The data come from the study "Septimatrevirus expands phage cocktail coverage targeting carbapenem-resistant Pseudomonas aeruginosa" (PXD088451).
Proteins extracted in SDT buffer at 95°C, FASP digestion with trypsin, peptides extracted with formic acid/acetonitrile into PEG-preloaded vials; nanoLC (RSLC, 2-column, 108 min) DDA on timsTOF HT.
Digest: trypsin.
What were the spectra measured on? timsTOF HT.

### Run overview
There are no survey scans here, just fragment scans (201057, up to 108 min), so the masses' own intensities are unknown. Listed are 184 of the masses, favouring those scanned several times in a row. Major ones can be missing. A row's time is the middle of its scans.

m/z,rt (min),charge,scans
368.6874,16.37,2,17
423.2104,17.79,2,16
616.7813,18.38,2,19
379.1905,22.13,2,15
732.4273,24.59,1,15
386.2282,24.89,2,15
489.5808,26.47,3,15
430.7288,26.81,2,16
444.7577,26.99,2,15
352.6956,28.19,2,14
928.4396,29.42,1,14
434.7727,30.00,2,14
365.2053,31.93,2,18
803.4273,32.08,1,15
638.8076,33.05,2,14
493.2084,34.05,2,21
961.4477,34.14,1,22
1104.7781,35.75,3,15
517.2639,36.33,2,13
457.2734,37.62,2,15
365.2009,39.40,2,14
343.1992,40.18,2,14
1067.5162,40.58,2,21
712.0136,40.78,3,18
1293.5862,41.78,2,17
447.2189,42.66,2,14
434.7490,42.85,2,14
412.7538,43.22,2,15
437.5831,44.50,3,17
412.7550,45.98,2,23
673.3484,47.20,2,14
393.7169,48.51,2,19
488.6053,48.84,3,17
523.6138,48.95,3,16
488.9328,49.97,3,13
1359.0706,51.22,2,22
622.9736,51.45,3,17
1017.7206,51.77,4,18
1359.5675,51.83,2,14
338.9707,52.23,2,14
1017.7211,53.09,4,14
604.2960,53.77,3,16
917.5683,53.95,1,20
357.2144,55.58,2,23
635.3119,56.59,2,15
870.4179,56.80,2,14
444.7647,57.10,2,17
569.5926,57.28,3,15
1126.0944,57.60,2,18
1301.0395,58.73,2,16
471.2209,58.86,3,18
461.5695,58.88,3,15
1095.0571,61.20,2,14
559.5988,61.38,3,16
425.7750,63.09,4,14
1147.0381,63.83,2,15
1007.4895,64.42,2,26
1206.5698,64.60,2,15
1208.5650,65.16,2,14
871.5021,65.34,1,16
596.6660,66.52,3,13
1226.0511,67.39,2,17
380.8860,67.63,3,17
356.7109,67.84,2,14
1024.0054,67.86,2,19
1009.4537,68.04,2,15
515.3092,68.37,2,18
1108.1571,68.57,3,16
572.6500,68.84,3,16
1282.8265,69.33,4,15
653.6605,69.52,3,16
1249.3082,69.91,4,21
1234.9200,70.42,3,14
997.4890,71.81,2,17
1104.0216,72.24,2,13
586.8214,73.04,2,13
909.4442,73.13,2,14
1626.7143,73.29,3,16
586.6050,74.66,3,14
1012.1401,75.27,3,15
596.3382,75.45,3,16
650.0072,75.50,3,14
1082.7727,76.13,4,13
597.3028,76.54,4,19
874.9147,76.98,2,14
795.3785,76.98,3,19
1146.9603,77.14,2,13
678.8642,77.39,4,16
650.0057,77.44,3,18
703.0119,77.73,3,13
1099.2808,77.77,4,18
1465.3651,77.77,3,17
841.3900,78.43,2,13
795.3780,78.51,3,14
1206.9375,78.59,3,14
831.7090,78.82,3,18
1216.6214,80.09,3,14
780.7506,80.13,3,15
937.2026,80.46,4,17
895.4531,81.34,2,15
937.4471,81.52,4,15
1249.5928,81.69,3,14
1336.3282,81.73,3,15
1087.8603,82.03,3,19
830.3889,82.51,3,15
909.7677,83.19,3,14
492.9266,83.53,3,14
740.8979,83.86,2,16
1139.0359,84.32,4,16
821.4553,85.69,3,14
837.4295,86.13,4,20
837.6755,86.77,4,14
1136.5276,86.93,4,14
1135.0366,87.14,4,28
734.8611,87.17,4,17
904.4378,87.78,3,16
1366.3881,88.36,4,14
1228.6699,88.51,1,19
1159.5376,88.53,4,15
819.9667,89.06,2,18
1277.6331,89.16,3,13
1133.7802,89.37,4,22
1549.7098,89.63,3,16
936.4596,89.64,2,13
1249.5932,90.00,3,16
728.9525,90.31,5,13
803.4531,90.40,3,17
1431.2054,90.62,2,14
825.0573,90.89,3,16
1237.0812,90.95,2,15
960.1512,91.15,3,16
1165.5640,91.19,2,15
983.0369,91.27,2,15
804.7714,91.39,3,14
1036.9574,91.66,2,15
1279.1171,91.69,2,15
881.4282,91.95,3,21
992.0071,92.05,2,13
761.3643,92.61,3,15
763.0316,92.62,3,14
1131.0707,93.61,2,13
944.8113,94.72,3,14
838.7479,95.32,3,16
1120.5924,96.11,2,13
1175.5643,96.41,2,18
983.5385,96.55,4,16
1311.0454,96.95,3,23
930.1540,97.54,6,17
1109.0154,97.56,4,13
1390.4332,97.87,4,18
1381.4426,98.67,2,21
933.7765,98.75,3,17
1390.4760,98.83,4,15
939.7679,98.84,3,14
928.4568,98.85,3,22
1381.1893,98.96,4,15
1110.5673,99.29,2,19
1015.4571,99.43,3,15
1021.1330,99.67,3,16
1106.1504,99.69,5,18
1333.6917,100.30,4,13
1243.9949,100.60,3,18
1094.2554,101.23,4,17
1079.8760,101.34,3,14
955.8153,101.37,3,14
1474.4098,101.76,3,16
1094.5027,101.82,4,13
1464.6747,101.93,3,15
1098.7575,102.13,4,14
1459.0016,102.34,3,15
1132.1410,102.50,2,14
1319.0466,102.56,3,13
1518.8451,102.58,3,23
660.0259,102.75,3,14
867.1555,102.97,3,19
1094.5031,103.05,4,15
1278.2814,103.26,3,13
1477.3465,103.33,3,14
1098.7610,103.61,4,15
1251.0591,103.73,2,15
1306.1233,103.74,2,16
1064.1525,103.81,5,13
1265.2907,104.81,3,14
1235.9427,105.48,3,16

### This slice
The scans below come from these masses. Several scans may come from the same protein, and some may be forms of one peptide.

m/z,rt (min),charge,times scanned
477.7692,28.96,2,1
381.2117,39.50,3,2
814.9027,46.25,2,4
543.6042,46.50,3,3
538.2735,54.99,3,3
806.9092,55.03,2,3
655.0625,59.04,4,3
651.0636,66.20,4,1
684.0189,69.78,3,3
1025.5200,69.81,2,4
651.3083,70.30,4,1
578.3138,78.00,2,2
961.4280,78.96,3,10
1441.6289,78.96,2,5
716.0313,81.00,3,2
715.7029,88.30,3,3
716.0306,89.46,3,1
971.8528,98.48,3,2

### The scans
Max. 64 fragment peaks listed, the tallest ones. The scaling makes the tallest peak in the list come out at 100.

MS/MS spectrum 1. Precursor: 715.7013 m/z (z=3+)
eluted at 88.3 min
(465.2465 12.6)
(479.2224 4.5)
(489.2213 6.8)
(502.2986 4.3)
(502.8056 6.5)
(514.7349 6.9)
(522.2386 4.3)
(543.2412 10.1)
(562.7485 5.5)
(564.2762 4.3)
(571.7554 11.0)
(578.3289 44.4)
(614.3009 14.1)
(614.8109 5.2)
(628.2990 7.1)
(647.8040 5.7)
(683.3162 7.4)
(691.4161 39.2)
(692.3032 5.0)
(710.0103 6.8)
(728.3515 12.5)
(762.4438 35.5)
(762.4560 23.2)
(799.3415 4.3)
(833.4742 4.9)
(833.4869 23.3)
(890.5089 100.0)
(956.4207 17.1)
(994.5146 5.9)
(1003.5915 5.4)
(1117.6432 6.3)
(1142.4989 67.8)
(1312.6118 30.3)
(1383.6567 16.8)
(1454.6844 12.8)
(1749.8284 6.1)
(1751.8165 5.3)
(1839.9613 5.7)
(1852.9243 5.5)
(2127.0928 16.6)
Candidates, best first:
- SAFGWHEAAAGGIGAAILNGFK, 50%
- SAFGWHEAAAGGLGAAILNGFK, 50%
Peak assignments (best match):
465.2465 y(4)
578.3289 y(5)
691.4161 y(6)
762.4560 y(7)
833.4869 y(8)
890.5089 y(9)
1003.5915 y(10)
502.2986 y(10)(2+)
1117.6432 y(12)
1839.9613 y(19)
479.2224 b(9)(2+)
514.7349 b(10)(2+)
543.2412 b(11)(2+)
1142.4989 b(12)
571.7554 b(12)(2+)
628.2990 b(13)(2+)
1312.6118 b(14)
1383.6567 b(15)
1454.6844 b(16)
562.7485 b(12)-H2O(2+)
647.8040 b(14)-H2O(2+)
683.3162 b(15)-H2O(2+)

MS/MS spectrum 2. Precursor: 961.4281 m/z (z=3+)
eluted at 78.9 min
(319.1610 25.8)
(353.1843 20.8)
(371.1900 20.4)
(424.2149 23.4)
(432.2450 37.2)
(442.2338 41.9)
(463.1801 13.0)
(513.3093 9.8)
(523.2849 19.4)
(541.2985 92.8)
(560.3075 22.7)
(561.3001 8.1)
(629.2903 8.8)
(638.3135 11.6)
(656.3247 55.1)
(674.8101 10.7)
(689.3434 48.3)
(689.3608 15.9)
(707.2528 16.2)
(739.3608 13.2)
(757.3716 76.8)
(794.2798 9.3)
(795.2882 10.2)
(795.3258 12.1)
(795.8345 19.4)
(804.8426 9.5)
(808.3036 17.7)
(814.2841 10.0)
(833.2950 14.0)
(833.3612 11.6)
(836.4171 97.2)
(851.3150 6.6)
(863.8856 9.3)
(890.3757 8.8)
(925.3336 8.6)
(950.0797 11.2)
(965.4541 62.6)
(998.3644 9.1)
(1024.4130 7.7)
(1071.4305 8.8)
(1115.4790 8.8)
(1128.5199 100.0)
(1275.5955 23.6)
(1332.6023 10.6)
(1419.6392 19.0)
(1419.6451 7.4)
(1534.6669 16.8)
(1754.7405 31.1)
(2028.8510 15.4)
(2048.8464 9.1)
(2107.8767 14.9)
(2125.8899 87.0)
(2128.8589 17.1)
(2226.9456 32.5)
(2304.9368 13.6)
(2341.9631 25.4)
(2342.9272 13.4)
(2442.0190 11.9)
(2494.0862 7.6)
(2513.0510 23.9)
Candidates, best first:
- EIQAVDTPSYDEDSGFYEFEQLDGK, 99%
Peak assignments:
319.1610 y(3)
432.2450 y(4)
560.3075 y(5)
689.3434 y(6)
836.4171 y(7)
965.4541 y(8)
1128.5199 y(9)
1275.5955 y(10)
1332.6023 y(11)
1419.6451 y(12)
1534.6669 y(13)
2028.8510 y(17)
2125.8899 y(18)
2226.9456 y(19)
2341.9631 y(20)
371.1900 b(3)
442.2338 b(4)
541.2985 b(5)
656.3247 b(6)
757.3716 b(7)
1754.7405 b(16)
629.2903 y(10)-H2O(2+)
2107.8767 y(18)-H2O
2494.0862 y(22)-H2O
353.1843 b(3)-H2O
424.2149 b(4)-H2O
523.2849 b(5)-H2O
638.3135 b(6)-H2O
739.3608 b(7)-H2O
2304.9368 b(20)-H2O
463.1801 int PSYD
707.2528 int PSYDED

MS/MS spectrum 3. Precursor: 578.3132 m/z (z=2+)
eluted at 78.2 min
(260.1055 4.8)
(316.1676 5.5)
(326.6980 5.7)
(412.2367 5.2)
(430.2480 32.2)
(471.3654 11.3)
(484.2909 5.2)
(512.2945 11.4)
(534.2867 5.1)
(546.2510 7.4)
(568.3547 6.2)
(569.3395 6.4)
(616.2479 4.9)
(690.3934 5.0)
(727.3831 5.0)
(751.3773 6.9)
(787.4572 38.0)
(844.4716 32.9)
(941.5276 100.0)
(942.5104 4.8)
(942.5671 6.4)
Candidates, best first:
- VDPGPLFPWK, 99%
Peak assignments:
430.2480 y(3)
690.3934 y(5)
787.4572 y(6)
844.4716 y(7)
941.5276 y(8)
316.1676 y(2)-NH3
412.2367 y(3)-H2O

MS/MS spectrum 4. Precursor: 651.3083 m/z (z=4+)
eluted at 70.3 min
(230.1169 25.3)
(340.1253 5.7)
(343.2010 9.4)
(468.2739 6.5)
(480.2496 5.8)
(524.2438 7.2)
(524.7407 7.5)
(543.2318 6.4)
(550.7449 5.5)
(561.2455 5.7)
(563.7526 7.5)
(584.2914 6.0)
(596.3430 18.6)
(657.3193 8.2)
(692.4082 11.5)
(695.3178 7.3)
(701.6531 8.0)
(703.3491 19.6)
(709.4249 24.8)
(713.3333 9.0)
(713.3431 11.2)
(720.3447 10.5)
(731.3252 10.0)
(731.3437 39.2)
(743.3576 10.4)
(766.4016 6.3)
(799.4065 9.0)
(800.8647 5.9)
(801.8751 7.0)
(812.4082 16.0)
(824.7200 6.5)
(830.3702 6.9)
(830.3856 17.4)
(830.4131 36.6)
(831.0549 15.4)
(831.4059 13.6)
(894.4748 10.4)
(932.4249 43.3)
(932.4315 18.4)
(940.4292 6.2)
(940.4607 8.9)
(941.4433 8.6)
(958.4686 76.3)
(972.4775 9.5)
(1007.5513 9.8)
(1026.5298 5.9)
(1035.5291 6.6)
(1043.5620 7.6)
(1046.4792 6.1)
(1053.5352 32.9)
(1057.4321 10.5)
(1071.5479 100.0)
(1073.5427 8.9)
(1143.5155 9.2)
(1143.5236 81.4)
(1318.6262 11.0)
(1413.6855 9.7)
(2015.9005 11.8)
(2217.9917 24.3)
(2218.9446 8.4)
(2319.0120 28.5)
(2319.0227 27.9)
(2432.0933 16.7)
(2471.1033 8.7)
Candidates, best first:
- LGLTN[Deamidated]SHFMDATGLPNPDHYSSAR, 55%
- LGLTNSHFMDATGLPNPDHYSSAR as its M+1 isotope, 30%
Peak assignments (best match):
720.3447 y(6)
932.4249 y(8)
1046.4792 y(9)
1143.5155 y(10)
657.3193 y(12)(2+)
743.3576 y(14)(2+)
800.8647 y(15)(2+)
2015.9005 y(18)
701.6531 y(19)(3+)
2217.9917 y(20)
2319.0120 y(21)
2432.0933 y(22)
830.3702 y(23)(3+)
563.7526 y(10)-NH3(2+)
2471.1033 y(23)-H2O
550.7449 b(10)-NH3(2+)
340.1253 int N[Deamidated]SH
343.2010 int ATGL
561.2455 int PNPDH

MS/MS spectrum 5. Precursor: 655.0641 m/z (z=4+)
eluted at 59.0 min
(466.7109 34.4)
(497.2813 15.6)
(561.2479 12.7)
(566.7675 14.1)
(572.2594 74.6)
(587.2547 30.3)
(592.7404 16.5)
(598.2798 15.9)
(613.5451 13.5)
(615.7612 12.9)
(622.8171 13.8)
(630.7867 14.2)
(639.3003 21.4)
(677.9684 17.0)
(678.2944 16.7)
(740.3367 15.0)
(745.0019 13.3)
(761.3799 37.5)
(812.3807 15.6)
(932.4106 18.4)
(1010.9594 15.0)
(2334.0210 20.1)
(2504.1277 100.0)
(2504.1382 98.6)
Candidates, best first:
- LGLTNSHFM[Oxidation]DATGLPNPDHYSSAR, 90%
Peak assignments:
932.4106 y(8)
466.7109 y(8)(2+)
572.2594 y(10)(2+)
677.9684 y(18)(3+)
745.0019 y(20)(3+)
2334.0210 y(21)
2504.1277 y(23)
566.7675 b(10)(2+)

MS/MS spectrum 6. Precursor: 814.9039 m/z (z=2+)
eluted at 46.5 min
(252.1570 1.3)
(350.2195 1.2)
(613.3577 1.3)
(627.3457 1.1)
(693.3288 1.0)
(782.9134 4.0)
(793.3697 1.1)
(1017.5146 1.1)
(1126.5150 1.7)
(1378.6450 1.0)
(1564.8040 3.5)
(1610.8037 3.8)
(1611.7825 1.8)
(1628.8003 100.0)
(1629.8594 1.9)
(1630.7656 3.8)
Candidates, best first:
- HLVM[Oxidation]DAGVGETLEGGK, 90%
Peak assignments:
1017.5146 y(11)
1378.6450 y(14)
350.2195 b(3)
1126.5150 b(11)
1628.8003 precursor

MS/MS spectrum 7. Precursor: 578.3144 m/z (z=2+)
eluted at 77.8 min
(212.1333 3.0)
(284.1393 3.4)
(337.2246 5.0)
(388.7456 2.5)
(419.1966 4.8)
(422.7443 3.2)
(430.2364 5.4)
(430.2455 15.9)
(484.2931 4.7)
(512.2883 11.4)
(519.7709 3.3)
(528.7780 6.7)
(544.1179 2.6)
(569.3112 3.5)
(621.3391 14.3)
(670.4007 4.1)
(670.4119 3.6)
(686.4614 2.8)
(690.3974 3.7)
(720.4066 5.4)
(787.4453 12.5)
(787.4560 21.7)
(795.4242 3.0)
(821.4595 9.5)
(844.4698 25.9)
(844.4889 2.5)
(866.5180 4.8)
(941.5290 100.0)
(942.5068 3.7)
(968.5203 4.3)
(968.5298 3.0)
Same precursor as scan 3 and at about the same time. Recurring here: that scan's y(3), y(5), y(6), y(7) and y(8).
Candidates, best first:
- VDPGPLFPWK, 99%
Peak assignments:
430.2455 y(3)
690.3974 y(5)
787.4453 y(6)
844.4698 y(7)
422.7443 y(7)(2+)
941.5290 y(8)
528.7780 y(9)(2+)
519.7709 y(9)-H2O(2+)
569.3112 precursor-H2O(2+)
284.1393 int PW
512.2883 int PGPLF

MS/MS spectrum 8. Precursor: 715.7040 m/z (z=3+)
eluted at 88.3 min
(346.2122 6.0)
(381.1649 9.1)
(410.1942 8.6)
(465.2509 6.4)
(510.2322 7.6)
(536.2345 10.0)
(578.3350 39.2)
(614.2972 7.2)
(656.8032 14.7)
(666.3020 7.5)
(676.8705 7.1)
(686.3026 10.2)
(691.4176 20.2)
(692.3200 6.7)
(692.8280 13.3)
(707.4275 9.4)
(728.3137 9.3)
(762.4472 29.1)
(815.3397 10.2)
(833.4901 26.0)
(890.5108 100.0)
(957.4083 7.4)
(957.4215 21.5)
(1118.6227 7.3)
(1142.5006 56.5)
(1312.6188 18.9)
Candidates, best first:
- SAFGWHEAAAGGIGAAILNGFK, 45%
- SAFGWHEAAAGGLGAAILNGFK, 45%
Peak assignments (best match):
465.2509 y(4)
578.3350 y(5)
691.4176 y(6)
346.2122 y(6)(2+)
762.4472 y(7)
833.4901 y(8)
890.5108 y(9)
686.3026 b(6)
815.3397 b(7)
957.4215 b(9)
1142.5006 b(12)
1312.6188 b(14)
656.8032 b(14)(2+)
692.3200 b(15)(2+)
381.1649 int GWH

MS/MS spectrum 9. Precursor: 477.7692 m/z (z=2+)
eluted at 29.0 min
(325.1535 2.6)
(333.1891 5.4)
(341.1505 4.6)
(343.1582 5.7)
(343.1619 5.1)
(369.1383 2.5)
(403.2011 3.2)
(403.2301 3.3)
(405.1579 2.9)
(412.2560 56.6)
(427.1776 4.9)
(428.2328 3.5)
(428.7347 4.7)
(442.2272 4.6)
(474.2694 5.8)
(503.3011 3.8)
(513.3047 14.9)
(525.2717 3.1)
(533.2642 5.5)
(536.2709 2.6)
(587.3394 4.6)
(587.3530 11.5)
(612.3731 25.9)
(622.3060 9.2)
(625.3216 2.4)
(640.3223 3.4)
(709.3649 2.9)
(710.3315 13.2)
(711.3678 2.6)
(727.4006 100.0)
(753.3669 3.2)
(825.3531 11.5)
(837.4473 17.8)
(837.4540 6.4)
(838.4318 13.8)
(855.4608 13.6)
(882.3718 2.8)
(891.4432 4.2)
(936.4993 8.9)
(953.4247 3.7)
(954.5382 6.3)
Candidates, best first:
- VQDVTPPAK, 99%
Peak assignments:
412.2560 y(4)
513.3047 y(5)
612.3731 y(6)
727.4006 y(7)
855.4608 y(8)
428.2328 y(8)(2+)
343.1619 b(3)
442.2272 b(4)
837.4473 y(8)-H2O
838.4318 y(8)-NH3
325.1535 b(3)-H2O
525.2717 b(5)-H2O

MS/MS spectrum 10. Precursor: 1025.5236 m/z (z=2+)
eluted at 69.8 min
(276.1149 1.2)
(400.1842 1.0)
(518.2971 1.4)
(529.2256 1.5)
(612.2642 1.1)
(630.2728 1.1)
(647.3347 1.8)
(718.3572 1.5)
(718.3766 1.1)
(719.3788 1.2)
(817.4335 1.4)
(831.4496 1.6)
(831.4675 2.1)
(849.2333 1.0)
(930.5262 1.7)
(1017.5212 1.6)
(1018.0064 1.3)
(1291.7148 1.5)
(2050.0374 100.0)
Candidates, best first:
- AAEEQTEFTIVLAEAGDKK, 90%
Peak assignments:
518.2971 y(5)
647.3347 y(6)
718.3766 y(7)
831.4496 y(8)
930.5262 y(9)
1291.7148 y(12)
529.2256 b(5)
630.2728 b(6)
612.2642 b(6)-H2O
2050.0374 precursor

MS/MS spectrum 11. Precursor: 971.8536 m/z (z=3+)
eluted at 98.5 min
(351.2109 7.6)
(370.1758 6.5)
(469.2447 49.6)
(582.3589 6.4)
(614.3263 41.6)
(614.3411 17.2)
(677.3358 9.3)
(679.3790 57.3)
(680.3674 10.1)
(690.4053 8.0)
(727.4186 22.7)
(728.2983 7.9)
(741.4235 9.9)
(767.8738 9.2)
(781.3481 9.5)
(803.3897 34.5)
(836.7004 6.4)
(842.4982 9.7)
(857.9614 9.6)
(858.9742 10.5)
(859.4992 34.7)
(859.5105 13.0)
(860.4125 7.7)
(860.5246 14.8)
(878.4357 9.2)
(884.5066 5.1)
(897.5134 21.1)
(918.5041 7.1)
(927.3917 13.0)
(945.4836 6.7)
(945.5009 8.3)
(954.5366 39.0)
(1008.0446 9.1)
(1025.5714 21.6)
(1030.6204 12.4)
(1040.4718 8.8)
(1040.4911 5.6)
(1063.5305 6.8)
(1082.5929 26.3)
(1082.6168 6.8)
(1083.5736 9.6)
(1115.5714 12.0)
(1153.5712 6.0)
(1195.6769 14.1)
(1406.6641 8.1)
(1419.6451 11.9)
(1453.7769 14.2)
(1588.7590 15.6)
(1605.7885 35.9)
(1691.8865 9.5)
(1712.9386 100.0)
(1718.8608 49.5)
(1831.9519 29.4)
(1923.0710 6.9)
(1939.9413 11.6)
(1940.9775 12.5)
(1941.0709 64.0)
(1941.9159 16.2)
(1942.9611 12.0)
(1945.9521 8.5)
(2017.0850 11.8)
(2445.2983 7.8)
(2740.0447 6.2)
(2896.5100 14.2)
Candidates, best first:
- NPSAVPIPAANNMEQAILGAGGILPVGDAR, 90%
Peak assignments:
614.3263 y(6)
727.4186 y(7)
897.5134 y(9)
954.5366 y(10)
1025.5714 y(11)
1082.5929 y(12)
1195.6769 y(13)
690.4053 y(15)(2+)
2445.2983 y(25)
370.1758 b(4)
469.2447 b(5)
679.3790 b(7)
918.5041 b(10)
1406.6641 b(14)
1605.7885 b(16)
1718.8608 b(17)
1831.9519 b(18)
1588.7590 b(16)-NH3
1942.9611 b(20)-NH3

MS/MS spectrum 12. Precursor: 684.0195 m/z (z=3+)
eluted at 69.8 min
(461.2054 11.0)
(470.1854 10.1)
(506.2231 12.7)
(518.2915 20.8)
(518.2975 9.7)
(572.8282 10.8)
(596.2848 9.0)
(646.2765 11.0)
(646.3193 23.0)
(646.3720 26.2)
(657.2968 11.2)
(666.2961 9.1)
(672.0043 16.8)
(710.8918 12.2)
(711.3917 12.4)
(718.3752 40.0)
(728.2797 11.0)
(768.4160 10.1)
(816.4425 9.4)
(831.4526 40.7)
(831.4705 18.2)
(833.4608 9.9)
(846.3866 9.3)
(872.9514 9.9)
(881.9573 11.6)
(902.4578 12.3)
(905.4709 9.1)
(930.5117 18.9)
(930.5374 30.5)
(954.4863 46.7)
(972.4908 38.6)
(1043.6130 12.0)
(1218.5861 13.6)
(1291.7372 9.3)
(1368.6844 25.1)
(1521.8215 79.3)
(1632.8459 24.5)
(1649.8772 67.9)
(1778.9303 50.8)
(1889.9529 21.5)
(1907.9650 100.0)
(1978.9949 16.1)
Same neutral mass as scan 10, at another charge and at about the same time. Shared peaks include that scan's y(5), y(7), y(8), y(9) and y(12).
Candidates, best first:
- AAEEQTEFTIVLAEAGDKK, 99%
Peak assignments:
518.2915 y(5)
718.3752 y(7)
831.4526 y(8)
930.5374 y(9)
1043.6130 y(10)
572.8282 y(11)(2+)
1291.7372 y(12)
646.3720 y(12)(2+)
710.8918 y(13)(2+)
1521.8215 y(14)
1649.8772 y(15)
1778.9303 y(16)
1907.9650 y(17)
954.4863 y(17)(2+)
1978.9949 y(18)
1632.8459 y(15)-NH3
816.4425 y(15)-H2O(2+)
1889.9529 y(17)-H2O
506.2231 int QTEF
711.3917 y(13)(2+) isotope

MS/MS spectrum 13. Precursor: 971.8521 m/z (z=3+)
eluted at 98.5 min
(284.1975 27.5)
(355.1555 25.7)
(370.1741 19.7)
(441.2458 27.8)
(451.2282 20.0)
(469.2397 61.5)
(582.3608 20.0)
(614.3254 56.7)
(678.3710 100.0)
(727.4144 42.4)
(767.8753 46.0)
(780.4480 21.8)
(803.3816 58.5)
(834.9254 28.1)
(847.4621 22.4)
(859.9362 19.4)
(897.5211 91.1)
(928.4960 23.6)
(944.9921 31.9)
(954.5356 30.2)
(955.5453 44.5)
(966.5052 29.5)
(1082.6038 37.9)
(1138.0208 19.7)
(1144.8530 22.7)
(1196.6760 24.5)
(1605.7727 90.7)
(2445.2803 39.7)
The same precursor as scan 11 and at about the same time. Shared peaks include that scan's b(5), b(16), y(6), y(7), y(9), y(10), y(12) and y(25).
Candidates, best first:
- NPSAVPIPAANNMEQAILGAGGILPVGDAR, 90%
Peak assignments:
614.3254 y(6)
727.4144 y(7)
897.5211 y(9)
954.5356 y(10)
1082.6038 y(12)
2445.2803 y(25)
370.1741 b(4)
469.2397 b(5)
847.4621 b(9)
1605.7727 b(16)
451.2282 b(5)-H2O
441.2458 a(5)
284.1975 int ILG

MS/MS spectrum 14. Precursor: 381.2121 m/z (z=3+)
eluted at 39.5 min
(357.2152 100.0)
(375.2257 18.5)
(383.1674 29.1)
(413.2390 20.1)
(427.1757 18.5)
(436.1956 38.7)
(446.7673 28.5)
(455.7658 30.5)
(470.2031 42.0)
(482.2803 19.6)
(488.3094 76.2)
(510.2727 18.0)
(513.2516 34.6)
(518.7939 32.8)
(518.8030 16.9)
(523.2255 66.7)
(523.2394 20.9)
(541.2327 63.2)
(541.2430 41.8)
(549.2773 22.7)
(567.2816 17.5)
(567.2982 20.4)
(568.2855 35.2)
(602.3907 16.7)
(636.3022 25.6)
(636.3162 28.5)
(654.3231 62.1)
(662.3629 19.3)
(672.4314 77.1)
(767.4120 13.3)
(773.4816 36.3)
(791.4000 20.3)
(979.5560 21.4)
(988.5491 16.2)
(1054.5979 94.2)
Candidates, best first:
- SGSHTALIEVK, 99%
Peak assignments:
375.2257 y(3)
488.3094 y(4)
672.4314 y(6)
773.4816 y(7)
455.7658 y(8)(2+)
1054.5979 y(10)
470.2031 b(5)
541.2327 b(6)
654.3231 b(7)
767.4120 b(8)
357.2152 y(3)-H2O
446.7673 y(8)-H2O(2+)
979.5560 y(9)-H2O
518.7939 y(10)-H2O(2+)
523.2255 b(6)-H2O
636.3162 b(7)-H2O
383.1674 int GSHT

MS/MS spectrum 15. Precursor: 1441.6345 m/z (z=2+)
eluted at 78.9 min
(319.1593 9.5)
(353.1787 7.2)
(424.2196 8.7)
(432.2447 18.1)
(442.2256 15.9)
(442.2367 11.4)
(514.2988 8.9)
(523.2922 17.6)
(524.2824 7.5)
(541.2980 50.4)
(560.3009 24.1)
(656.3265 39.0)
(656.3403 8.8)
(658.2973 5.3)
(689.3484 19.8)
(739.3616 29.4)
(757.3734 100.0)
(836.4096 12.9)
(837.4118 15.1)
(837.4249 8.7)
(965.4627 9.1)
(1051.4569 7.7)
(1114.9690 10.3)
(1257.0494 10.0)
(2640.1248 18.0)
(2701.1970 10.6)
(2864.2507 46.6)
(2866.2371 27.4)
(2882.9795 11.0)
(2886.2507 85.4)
Same neutral mass as scan 2, in a different charge state and at about the same time. Recurring here: scan 2's b(6), b(7), y(3), y(4), y(5), y(6), y(7) and y(8).
Candidates, best first:
- EIQAVDTPSYDEDSGFYEFEQLDGK, 90%
Peak assignments:
319.1593 y(3)
432.2447 y(4)
560.3009 y(5)
689.3484 y(6)
836.4096 y(7)
965.4627 y(8)
2640.1248 y(23)
442.2256 b(4)
541.2980 b(5)
656.3265 b(6)
757.3734 b(7)
353.1787 b(3)-H2O
424.2196 b(4)-H2O
523.2922 b(5)-H2O
739.3616 b(7)-H2O
837.4118 b(8)-NH3

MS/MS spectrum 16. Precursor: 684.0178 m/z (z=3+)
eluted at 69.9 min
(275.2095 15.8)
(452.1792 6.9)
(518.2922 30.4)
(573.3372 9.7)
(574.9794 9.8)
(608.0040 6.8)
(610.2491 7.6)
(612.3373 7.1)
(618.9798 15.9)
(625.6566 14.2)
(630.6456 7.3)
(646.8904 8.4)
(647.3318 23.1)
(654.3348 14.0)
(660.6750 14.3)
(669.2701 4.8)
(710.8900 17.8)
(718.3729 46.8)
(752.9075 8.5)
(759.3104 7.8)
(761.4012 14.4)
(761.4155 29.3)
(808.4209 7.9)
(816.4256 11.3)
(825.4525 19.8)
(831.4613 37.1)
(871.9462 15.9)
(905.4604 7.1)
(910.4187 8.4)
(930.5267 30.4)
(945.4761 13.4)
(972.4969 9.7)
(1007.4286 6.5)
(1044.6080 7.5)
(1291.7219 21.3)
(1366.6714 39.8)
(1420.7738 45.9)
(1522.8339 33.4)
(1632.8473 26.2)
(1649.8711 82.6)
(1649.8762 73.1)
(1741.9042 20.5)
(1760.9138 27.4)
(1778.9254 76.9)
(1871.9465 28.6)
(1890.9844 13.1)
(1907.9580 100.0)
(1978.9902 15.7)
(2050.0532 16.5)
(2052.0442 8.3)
The same neutral mass as scan 10, in a different charge state and at about the same time. Recurring here: scan 10's y(5), y(6), y(7), y(8), y(9) and y(12).
Candidates, best first:
- AAEEQTEFTIVLAEAGDKK, 99%
Peak assignments:
275.2095 y(2)
518.2922 y(5)
647.3318 y(6)
718.3729 y(7)
831.4613 y(8)
930.5267 y(9)
1291.7219 y(12)
1420.7738 y(13)
710.8900 y(13)(2+)
761.4155 y(14)(2+)
1649.8762 y(15)
825.4525 y(15)(2+)
1778.9254 y(16)
1907.9580 y(17)
1978.9902 y(18)
759.3104 b(7)
1007.4286 b(9)
752.9075 y(14)-NH3(2+)
1632.8473 y(15)-NH3
816.4256 y(15)-H2O(2+)
1760.9138 y(16)-H2O
945.4761 y(17)-H2O(2+)

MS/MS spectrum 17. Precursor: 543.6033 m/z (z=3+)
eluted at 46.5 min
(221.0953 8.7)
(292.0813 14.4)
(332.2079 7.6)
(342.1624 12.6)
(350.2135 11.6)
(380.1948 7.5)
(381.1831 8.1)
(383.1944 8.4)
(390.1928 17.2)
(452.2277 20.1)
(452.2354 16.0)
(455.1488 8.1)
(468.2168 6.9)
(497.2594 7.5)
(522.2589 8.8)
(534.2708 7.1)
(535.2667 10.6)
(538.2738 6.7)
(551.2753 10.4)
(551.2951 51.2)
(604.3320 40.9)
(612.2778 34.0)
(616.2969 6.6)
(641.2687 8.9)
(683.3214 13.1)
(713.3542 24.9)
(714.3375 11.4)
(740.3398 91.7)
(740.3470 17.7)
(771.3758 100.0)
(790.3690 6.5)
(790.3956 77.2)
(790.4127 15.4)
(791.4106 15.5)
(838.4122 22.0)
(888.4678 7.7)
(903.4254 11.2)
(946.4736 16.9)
Candidates, best first:
- HLVM[Oxidation]DAGVGETLEGGK, 99%
Peak assignments:
390.1928 y(4)
604.3320 y(6)
790.3956 y(8)
946.4736 y(10)
350.2135 b(3)
497.2594 b(4)
612.2778 b(5)
683.3214 b(6)
342.1624 b(6)(2+)
740.3398 b(7)
332.2079 b(3)-H2O

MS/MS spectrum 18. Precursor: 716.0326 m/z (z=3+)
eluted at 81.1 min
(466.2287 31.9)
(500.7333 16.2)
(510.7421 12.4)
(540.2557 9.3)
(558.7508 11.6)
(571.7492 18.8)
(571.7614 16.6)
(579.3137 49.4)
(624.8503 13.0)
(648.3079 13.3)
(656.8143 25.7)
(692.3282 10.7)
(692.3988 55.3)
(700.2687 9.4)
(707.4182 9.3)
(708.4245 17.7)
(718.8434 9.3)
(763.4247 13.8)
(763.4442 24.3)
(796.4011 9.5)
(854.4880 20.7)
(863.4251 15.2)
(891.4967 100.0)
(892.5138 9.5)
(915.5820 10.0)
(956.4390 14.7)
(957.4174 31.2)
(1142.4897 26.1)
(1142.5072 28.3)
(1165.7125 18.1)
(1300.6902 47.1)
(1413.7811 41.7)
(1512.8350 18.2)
Candidates, best first:
- SAFGWHEAAAGGIGAAILN[Deamidated]GFK, 45%
- SAFGWHEAAAGGLGAAILN[Deamidated]GFK, 45%
Peak assignments (best match):
466.2287 y(4)
579.3137 y(5)
692.3988 y(6)
763.4442 y(7)
891.4967 y(9)
957.4174 b(9)
1142.5072 b(12)
571.7492 b(12)(2+)
656.8143 b(14)(2+)
692.3282 b(15)(2+)
718.8434 b(16)-H2O(2+)

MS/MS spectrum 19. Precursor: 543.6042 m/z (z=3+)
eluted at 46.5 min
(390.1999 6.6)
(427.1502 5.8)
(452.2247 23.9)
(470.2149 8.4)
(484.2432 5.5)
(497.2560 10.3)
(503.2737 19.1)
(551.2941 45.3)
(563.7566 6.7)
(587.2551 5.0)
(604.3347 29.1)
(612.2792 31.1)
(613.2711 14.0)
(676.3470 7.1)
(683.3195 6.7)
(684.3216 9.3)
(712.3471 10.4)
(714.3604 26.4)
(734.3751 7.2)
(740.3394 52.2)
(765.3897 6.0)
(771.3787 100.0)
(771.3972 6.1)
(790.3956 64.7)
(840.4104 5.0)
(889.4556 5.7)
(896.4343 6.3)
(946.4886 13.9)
Same precursor as scan 17 and at about the same time. The peaks in common include scan 17's b(4), b(5), b(6), b(7), y(4), y(6), y(8) and y(10).
Candidates, best first:
- HLVM[Oxidation]DAGVGETLEGGK, 99%
Peak assignments:
390.1999 y(4)
503.2737 y(5)
604.3347 y(6)
790.3956 y(8)
889.4556 y(9)
946.4886 y(10)
497.2560 b(4)
612.2792 b(5)
683.3195 b(6)
740.3394 b(7)
896.4343 b(9)
563.7566 b(11)(2+)
676.3470 b(7)-CH4SO
712.3471 a(7)

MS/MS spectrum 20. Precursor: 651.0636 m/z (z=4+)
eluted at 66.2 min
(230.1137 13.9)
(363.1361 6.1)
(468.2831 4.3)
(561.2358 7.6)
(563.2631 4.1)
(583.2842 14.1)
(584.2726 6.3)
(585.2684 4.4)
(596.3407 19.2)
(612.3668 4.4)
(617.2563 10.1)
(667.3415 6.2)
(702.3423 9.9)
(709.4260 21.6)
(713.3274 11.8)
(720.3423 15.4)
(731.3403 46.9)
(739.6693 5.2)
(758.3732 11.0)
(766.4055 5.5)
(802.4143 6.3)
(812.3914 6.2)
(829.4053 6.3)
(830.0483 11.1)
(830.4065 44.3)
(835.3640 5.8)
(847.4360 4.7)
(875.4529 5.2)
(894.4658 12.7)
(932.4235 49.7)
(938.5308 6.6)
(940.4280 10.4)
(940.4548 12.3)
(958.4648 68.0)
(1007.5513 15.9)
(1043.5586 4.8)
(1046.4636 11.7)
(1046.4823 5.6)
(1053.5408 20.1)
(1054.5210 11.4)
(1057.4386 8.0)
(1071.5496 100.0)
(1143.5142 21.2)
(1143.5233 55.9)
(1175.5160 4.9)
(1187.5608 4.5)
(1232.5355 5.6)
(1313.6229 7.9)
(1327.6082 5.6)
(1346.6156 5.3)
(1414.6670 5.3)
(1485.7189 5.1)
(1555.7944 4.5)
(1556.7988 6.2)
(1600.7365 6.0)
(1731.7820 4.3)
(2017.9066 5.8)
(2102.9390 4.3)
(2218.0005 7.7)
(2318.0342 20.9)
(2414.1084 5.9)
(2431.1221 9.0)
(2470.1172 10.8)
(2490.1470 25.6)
Relative to scan 5, the neutral mass is about 16.00 Da lighter. The peaks in common include that scan's y(8). Moved by the same mass, divided by the ion's charge: that scan's y(20)(3+) to 739.6693, y(21) to 2318.0342.
Candidates, best first:
- LGLTNSHFMDATGLPNPDHYSSAR, 99%
Peak assignments:
583.2842 y(5)
720.3423 y(6)
835.3640 y(7)
932.4235 y(8)
1046.4636 y(9)
1143.5142 y(10)
1313.6229 y(12)
1414.6670 y(13)
1485.7189 y(14)
1600.7365 y(15)
1731.7820 y(16)
2102.9390 y(19)
739.6693 y(20)(3+)
2318.0342 y(21)
2431.1221 y(22)
830.0483 y(23)(3+)
1187.5608 b(11)
702.3423 y(6)-H2O
563.2631 y(10)-H2O(2+)
2414.1084 y(22)-NH3
2470.1172 y(23)-H2O
585.2684 b(11)-H2O(2+)
1327.6082 b(13)-H2O
230.1137 int ATG

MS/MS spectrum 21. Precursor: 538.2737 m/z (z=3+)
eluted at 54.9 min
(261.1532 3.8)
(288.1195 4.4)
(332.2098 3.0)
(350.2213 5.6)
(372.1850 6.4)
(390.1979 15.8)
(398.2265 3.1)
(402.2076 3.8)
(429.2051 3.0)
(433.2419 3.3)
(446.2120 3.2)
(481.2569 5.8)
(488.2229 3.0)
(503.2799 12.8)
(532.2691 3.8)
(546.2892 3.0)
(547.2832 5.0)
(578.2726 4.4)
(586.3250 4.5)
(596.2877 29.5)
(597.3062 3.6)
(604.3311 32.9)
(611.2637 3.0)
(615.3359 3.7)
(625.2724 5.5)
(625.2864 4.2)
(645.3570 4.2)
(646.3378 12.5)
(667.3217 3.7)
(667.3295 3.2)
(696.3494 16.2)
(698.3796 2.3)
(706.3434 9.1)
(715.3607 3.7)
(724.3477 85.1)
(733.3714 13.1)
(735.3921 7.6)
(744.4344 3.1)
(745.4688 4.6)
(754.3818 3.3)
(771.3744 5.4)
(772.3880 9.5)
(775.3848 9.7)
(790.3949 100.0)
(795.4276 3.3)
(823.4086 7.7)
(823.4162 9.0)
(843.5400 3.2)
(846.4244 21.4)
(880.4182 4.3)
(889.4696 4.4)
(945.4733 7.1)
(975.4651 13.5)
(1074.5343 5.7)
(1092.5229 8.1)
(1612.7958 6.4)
Relative to scan 17, this peptide measures about 15.99 Da lighter. Shared peaks include scan 17's b(3), y(4), y(6) and y(8). Moved by the same mass: scan 17's b(5) to 596.2877, b(6) to 667.3217, b(7) to 724.3477.
Candidates, best first:
- HLVMDAGVGETLEGGK, 99%
Peak assignments:
261.1532 y(3)
390.1979 y(4)
503.2799 y(5)
604.3311 y(6)
733.3714 y(7)
790.3949 y(8)
889.4696 y(9)
350.2213 b(3)
481.2569 b(4)
596.2877 b(5)
667.3217 b(6)
724.3477 b(7)
823.4162 b(8)
880.4182 b(9)
372.1850 y(4)-H2O
586.3250 y(6)-H2O
715.3607 y(7)-H2O
772.3880 y(8)-H2O
332.2098 b(3)-H2O
578.2726 b(5)-H2O
706.3434 b(7)-H2O
1092.5229 b(11)-H2O
696.3494 a(7)
532.2691 precursor-H2O(3+)
1612.7958 precursor
288.1195 int GET
Looks chimeric with: VEAEVEAEAK, charge 2, m/z 537.77; its peaks: y(6) 646.3378, y(7) 775.3848, y(8) 846.4244, y(9) 975.4651

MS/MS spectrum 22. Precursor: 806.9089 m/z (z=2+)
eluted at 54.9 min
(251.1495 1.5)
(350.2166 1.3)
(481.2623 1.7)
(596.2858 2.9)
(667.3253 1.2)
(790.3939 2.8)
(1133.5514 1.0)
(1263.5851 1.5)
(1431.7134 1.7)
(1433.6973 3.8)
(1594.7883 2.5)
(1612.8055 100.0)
Same neutral mass as scan 21, in a different charge state and at about the same time. Recurring here: that scan's b(3), b(4), b(5), b(6) and y(8).
Candidates, best first:
- HLVMDAGVGETLEGGK, 90%
Peak assignments:
790.3939 y(8)
1263.5851 y(13)
251.1495 b(2)
350.2166 b(3)
481.2623 b(4)
596.2858 b(5)
667.3253 b(6)
1612.8055 precursor

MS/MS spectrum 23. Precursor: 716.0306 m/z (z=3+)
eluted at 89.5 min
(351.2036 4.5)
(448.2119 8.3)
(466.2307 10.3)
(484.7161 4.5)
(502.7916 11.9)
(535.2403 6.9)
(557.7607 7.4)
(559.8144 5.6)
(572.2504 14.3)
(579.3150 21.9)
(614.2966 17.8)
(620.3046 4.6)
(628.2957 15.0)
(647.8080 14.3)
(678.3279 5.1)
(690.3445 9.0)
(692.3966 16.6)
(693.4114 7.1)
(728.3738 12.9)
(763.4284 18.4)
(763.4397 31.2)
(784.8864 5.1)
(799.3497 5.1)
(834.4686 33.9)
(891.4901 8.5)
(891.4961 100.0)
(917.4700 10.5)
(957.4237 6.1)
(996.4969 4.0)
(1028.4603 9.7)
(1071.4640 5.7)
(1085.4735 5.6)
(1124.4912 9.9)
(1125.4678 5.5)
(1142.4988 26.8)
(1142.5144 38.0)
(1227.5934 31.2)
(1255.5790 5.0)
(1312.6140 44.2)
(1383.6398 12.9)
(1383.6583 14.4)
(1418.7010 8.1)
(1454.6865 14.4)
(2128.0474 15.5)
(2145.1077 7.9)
Candidates, best first:
- SAFGWHEAAAGGIGAAILN[Deamidated]GFK, 50%
- SAFGWHEAAAGGLGAAILN[Deamidated]GFK, 50%
Peak assignments (best match):
351.2036 y(3)
466.2307 y(4)
579.3150 y(5)
692.3966 y(6)
763.4397 y(7)
834.4686 y(8)
891.4961 y(9)
502.7916 y(10)(2+)
559.8144 y(12)(2+)
957.4237 b(9)
1028.4603 b(10)
1085.4735 b(11)
1142.4988 b(12)
1255.5790 b(13)
628.2957 b(13)(2+)
1312.6140 b(14)
1383.6398 b(15)
1454.6865 b(16)
1124.4912 b(12)-H2O
647.8080 b(14)-H2O(2+)
1227.5934 a(13)

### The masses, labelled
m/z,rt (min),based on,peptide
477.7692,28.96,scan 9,VQDVTPPAK
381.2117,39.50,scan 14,SGSHTALIEVK
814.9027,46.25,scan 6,HLVM[Oxidation]DAGVGETLEGGK
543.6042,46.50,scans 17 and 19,HLVM[Oxidation]DAGVGETLEGGK
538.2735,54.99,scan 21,HLVMDAGVGETLEGGK
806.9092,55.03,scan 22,HLVMDAGVGETLEGGK
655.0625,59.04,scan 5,LGLTNSHFM[Oxidation]DATGLPNPDHYSSAR
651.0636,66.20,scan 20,LGLTNSHFMDATGLPNPDHYSSAR
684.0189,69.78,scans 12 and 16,AAEEQTEFTIVLAEAGDKK
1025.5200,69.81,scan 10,AAEEQTEFTIVLAEAGDKK
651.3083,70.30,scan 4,LGLTN[Deamidated]SHFMDATGLPNPDHYSSAR (uncertain)
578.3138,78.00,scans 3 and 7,VDPGPLFPWK
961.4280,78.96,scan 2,EIQAVDTPSYDEDSGFYEFEQLDGK
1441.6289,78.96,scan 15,EIQAVDTPSYDEDSGFYEFEQLDGK
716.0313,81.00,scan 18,SAFGWHEAAAGGIGAAILN[Deamidated]GFK (I or L uncertain)
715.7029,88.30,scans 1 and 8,SAFGWHEAAAGGIGAAILNGFK (I or L uncertain)
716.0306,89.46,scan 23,SAFGWHEAAAGGIGAAILN[Deamidated]GFK (I or L uncertain)
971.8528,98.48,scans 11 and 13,NPSAVPIPAANNMEQAILGAGGILPVGDAR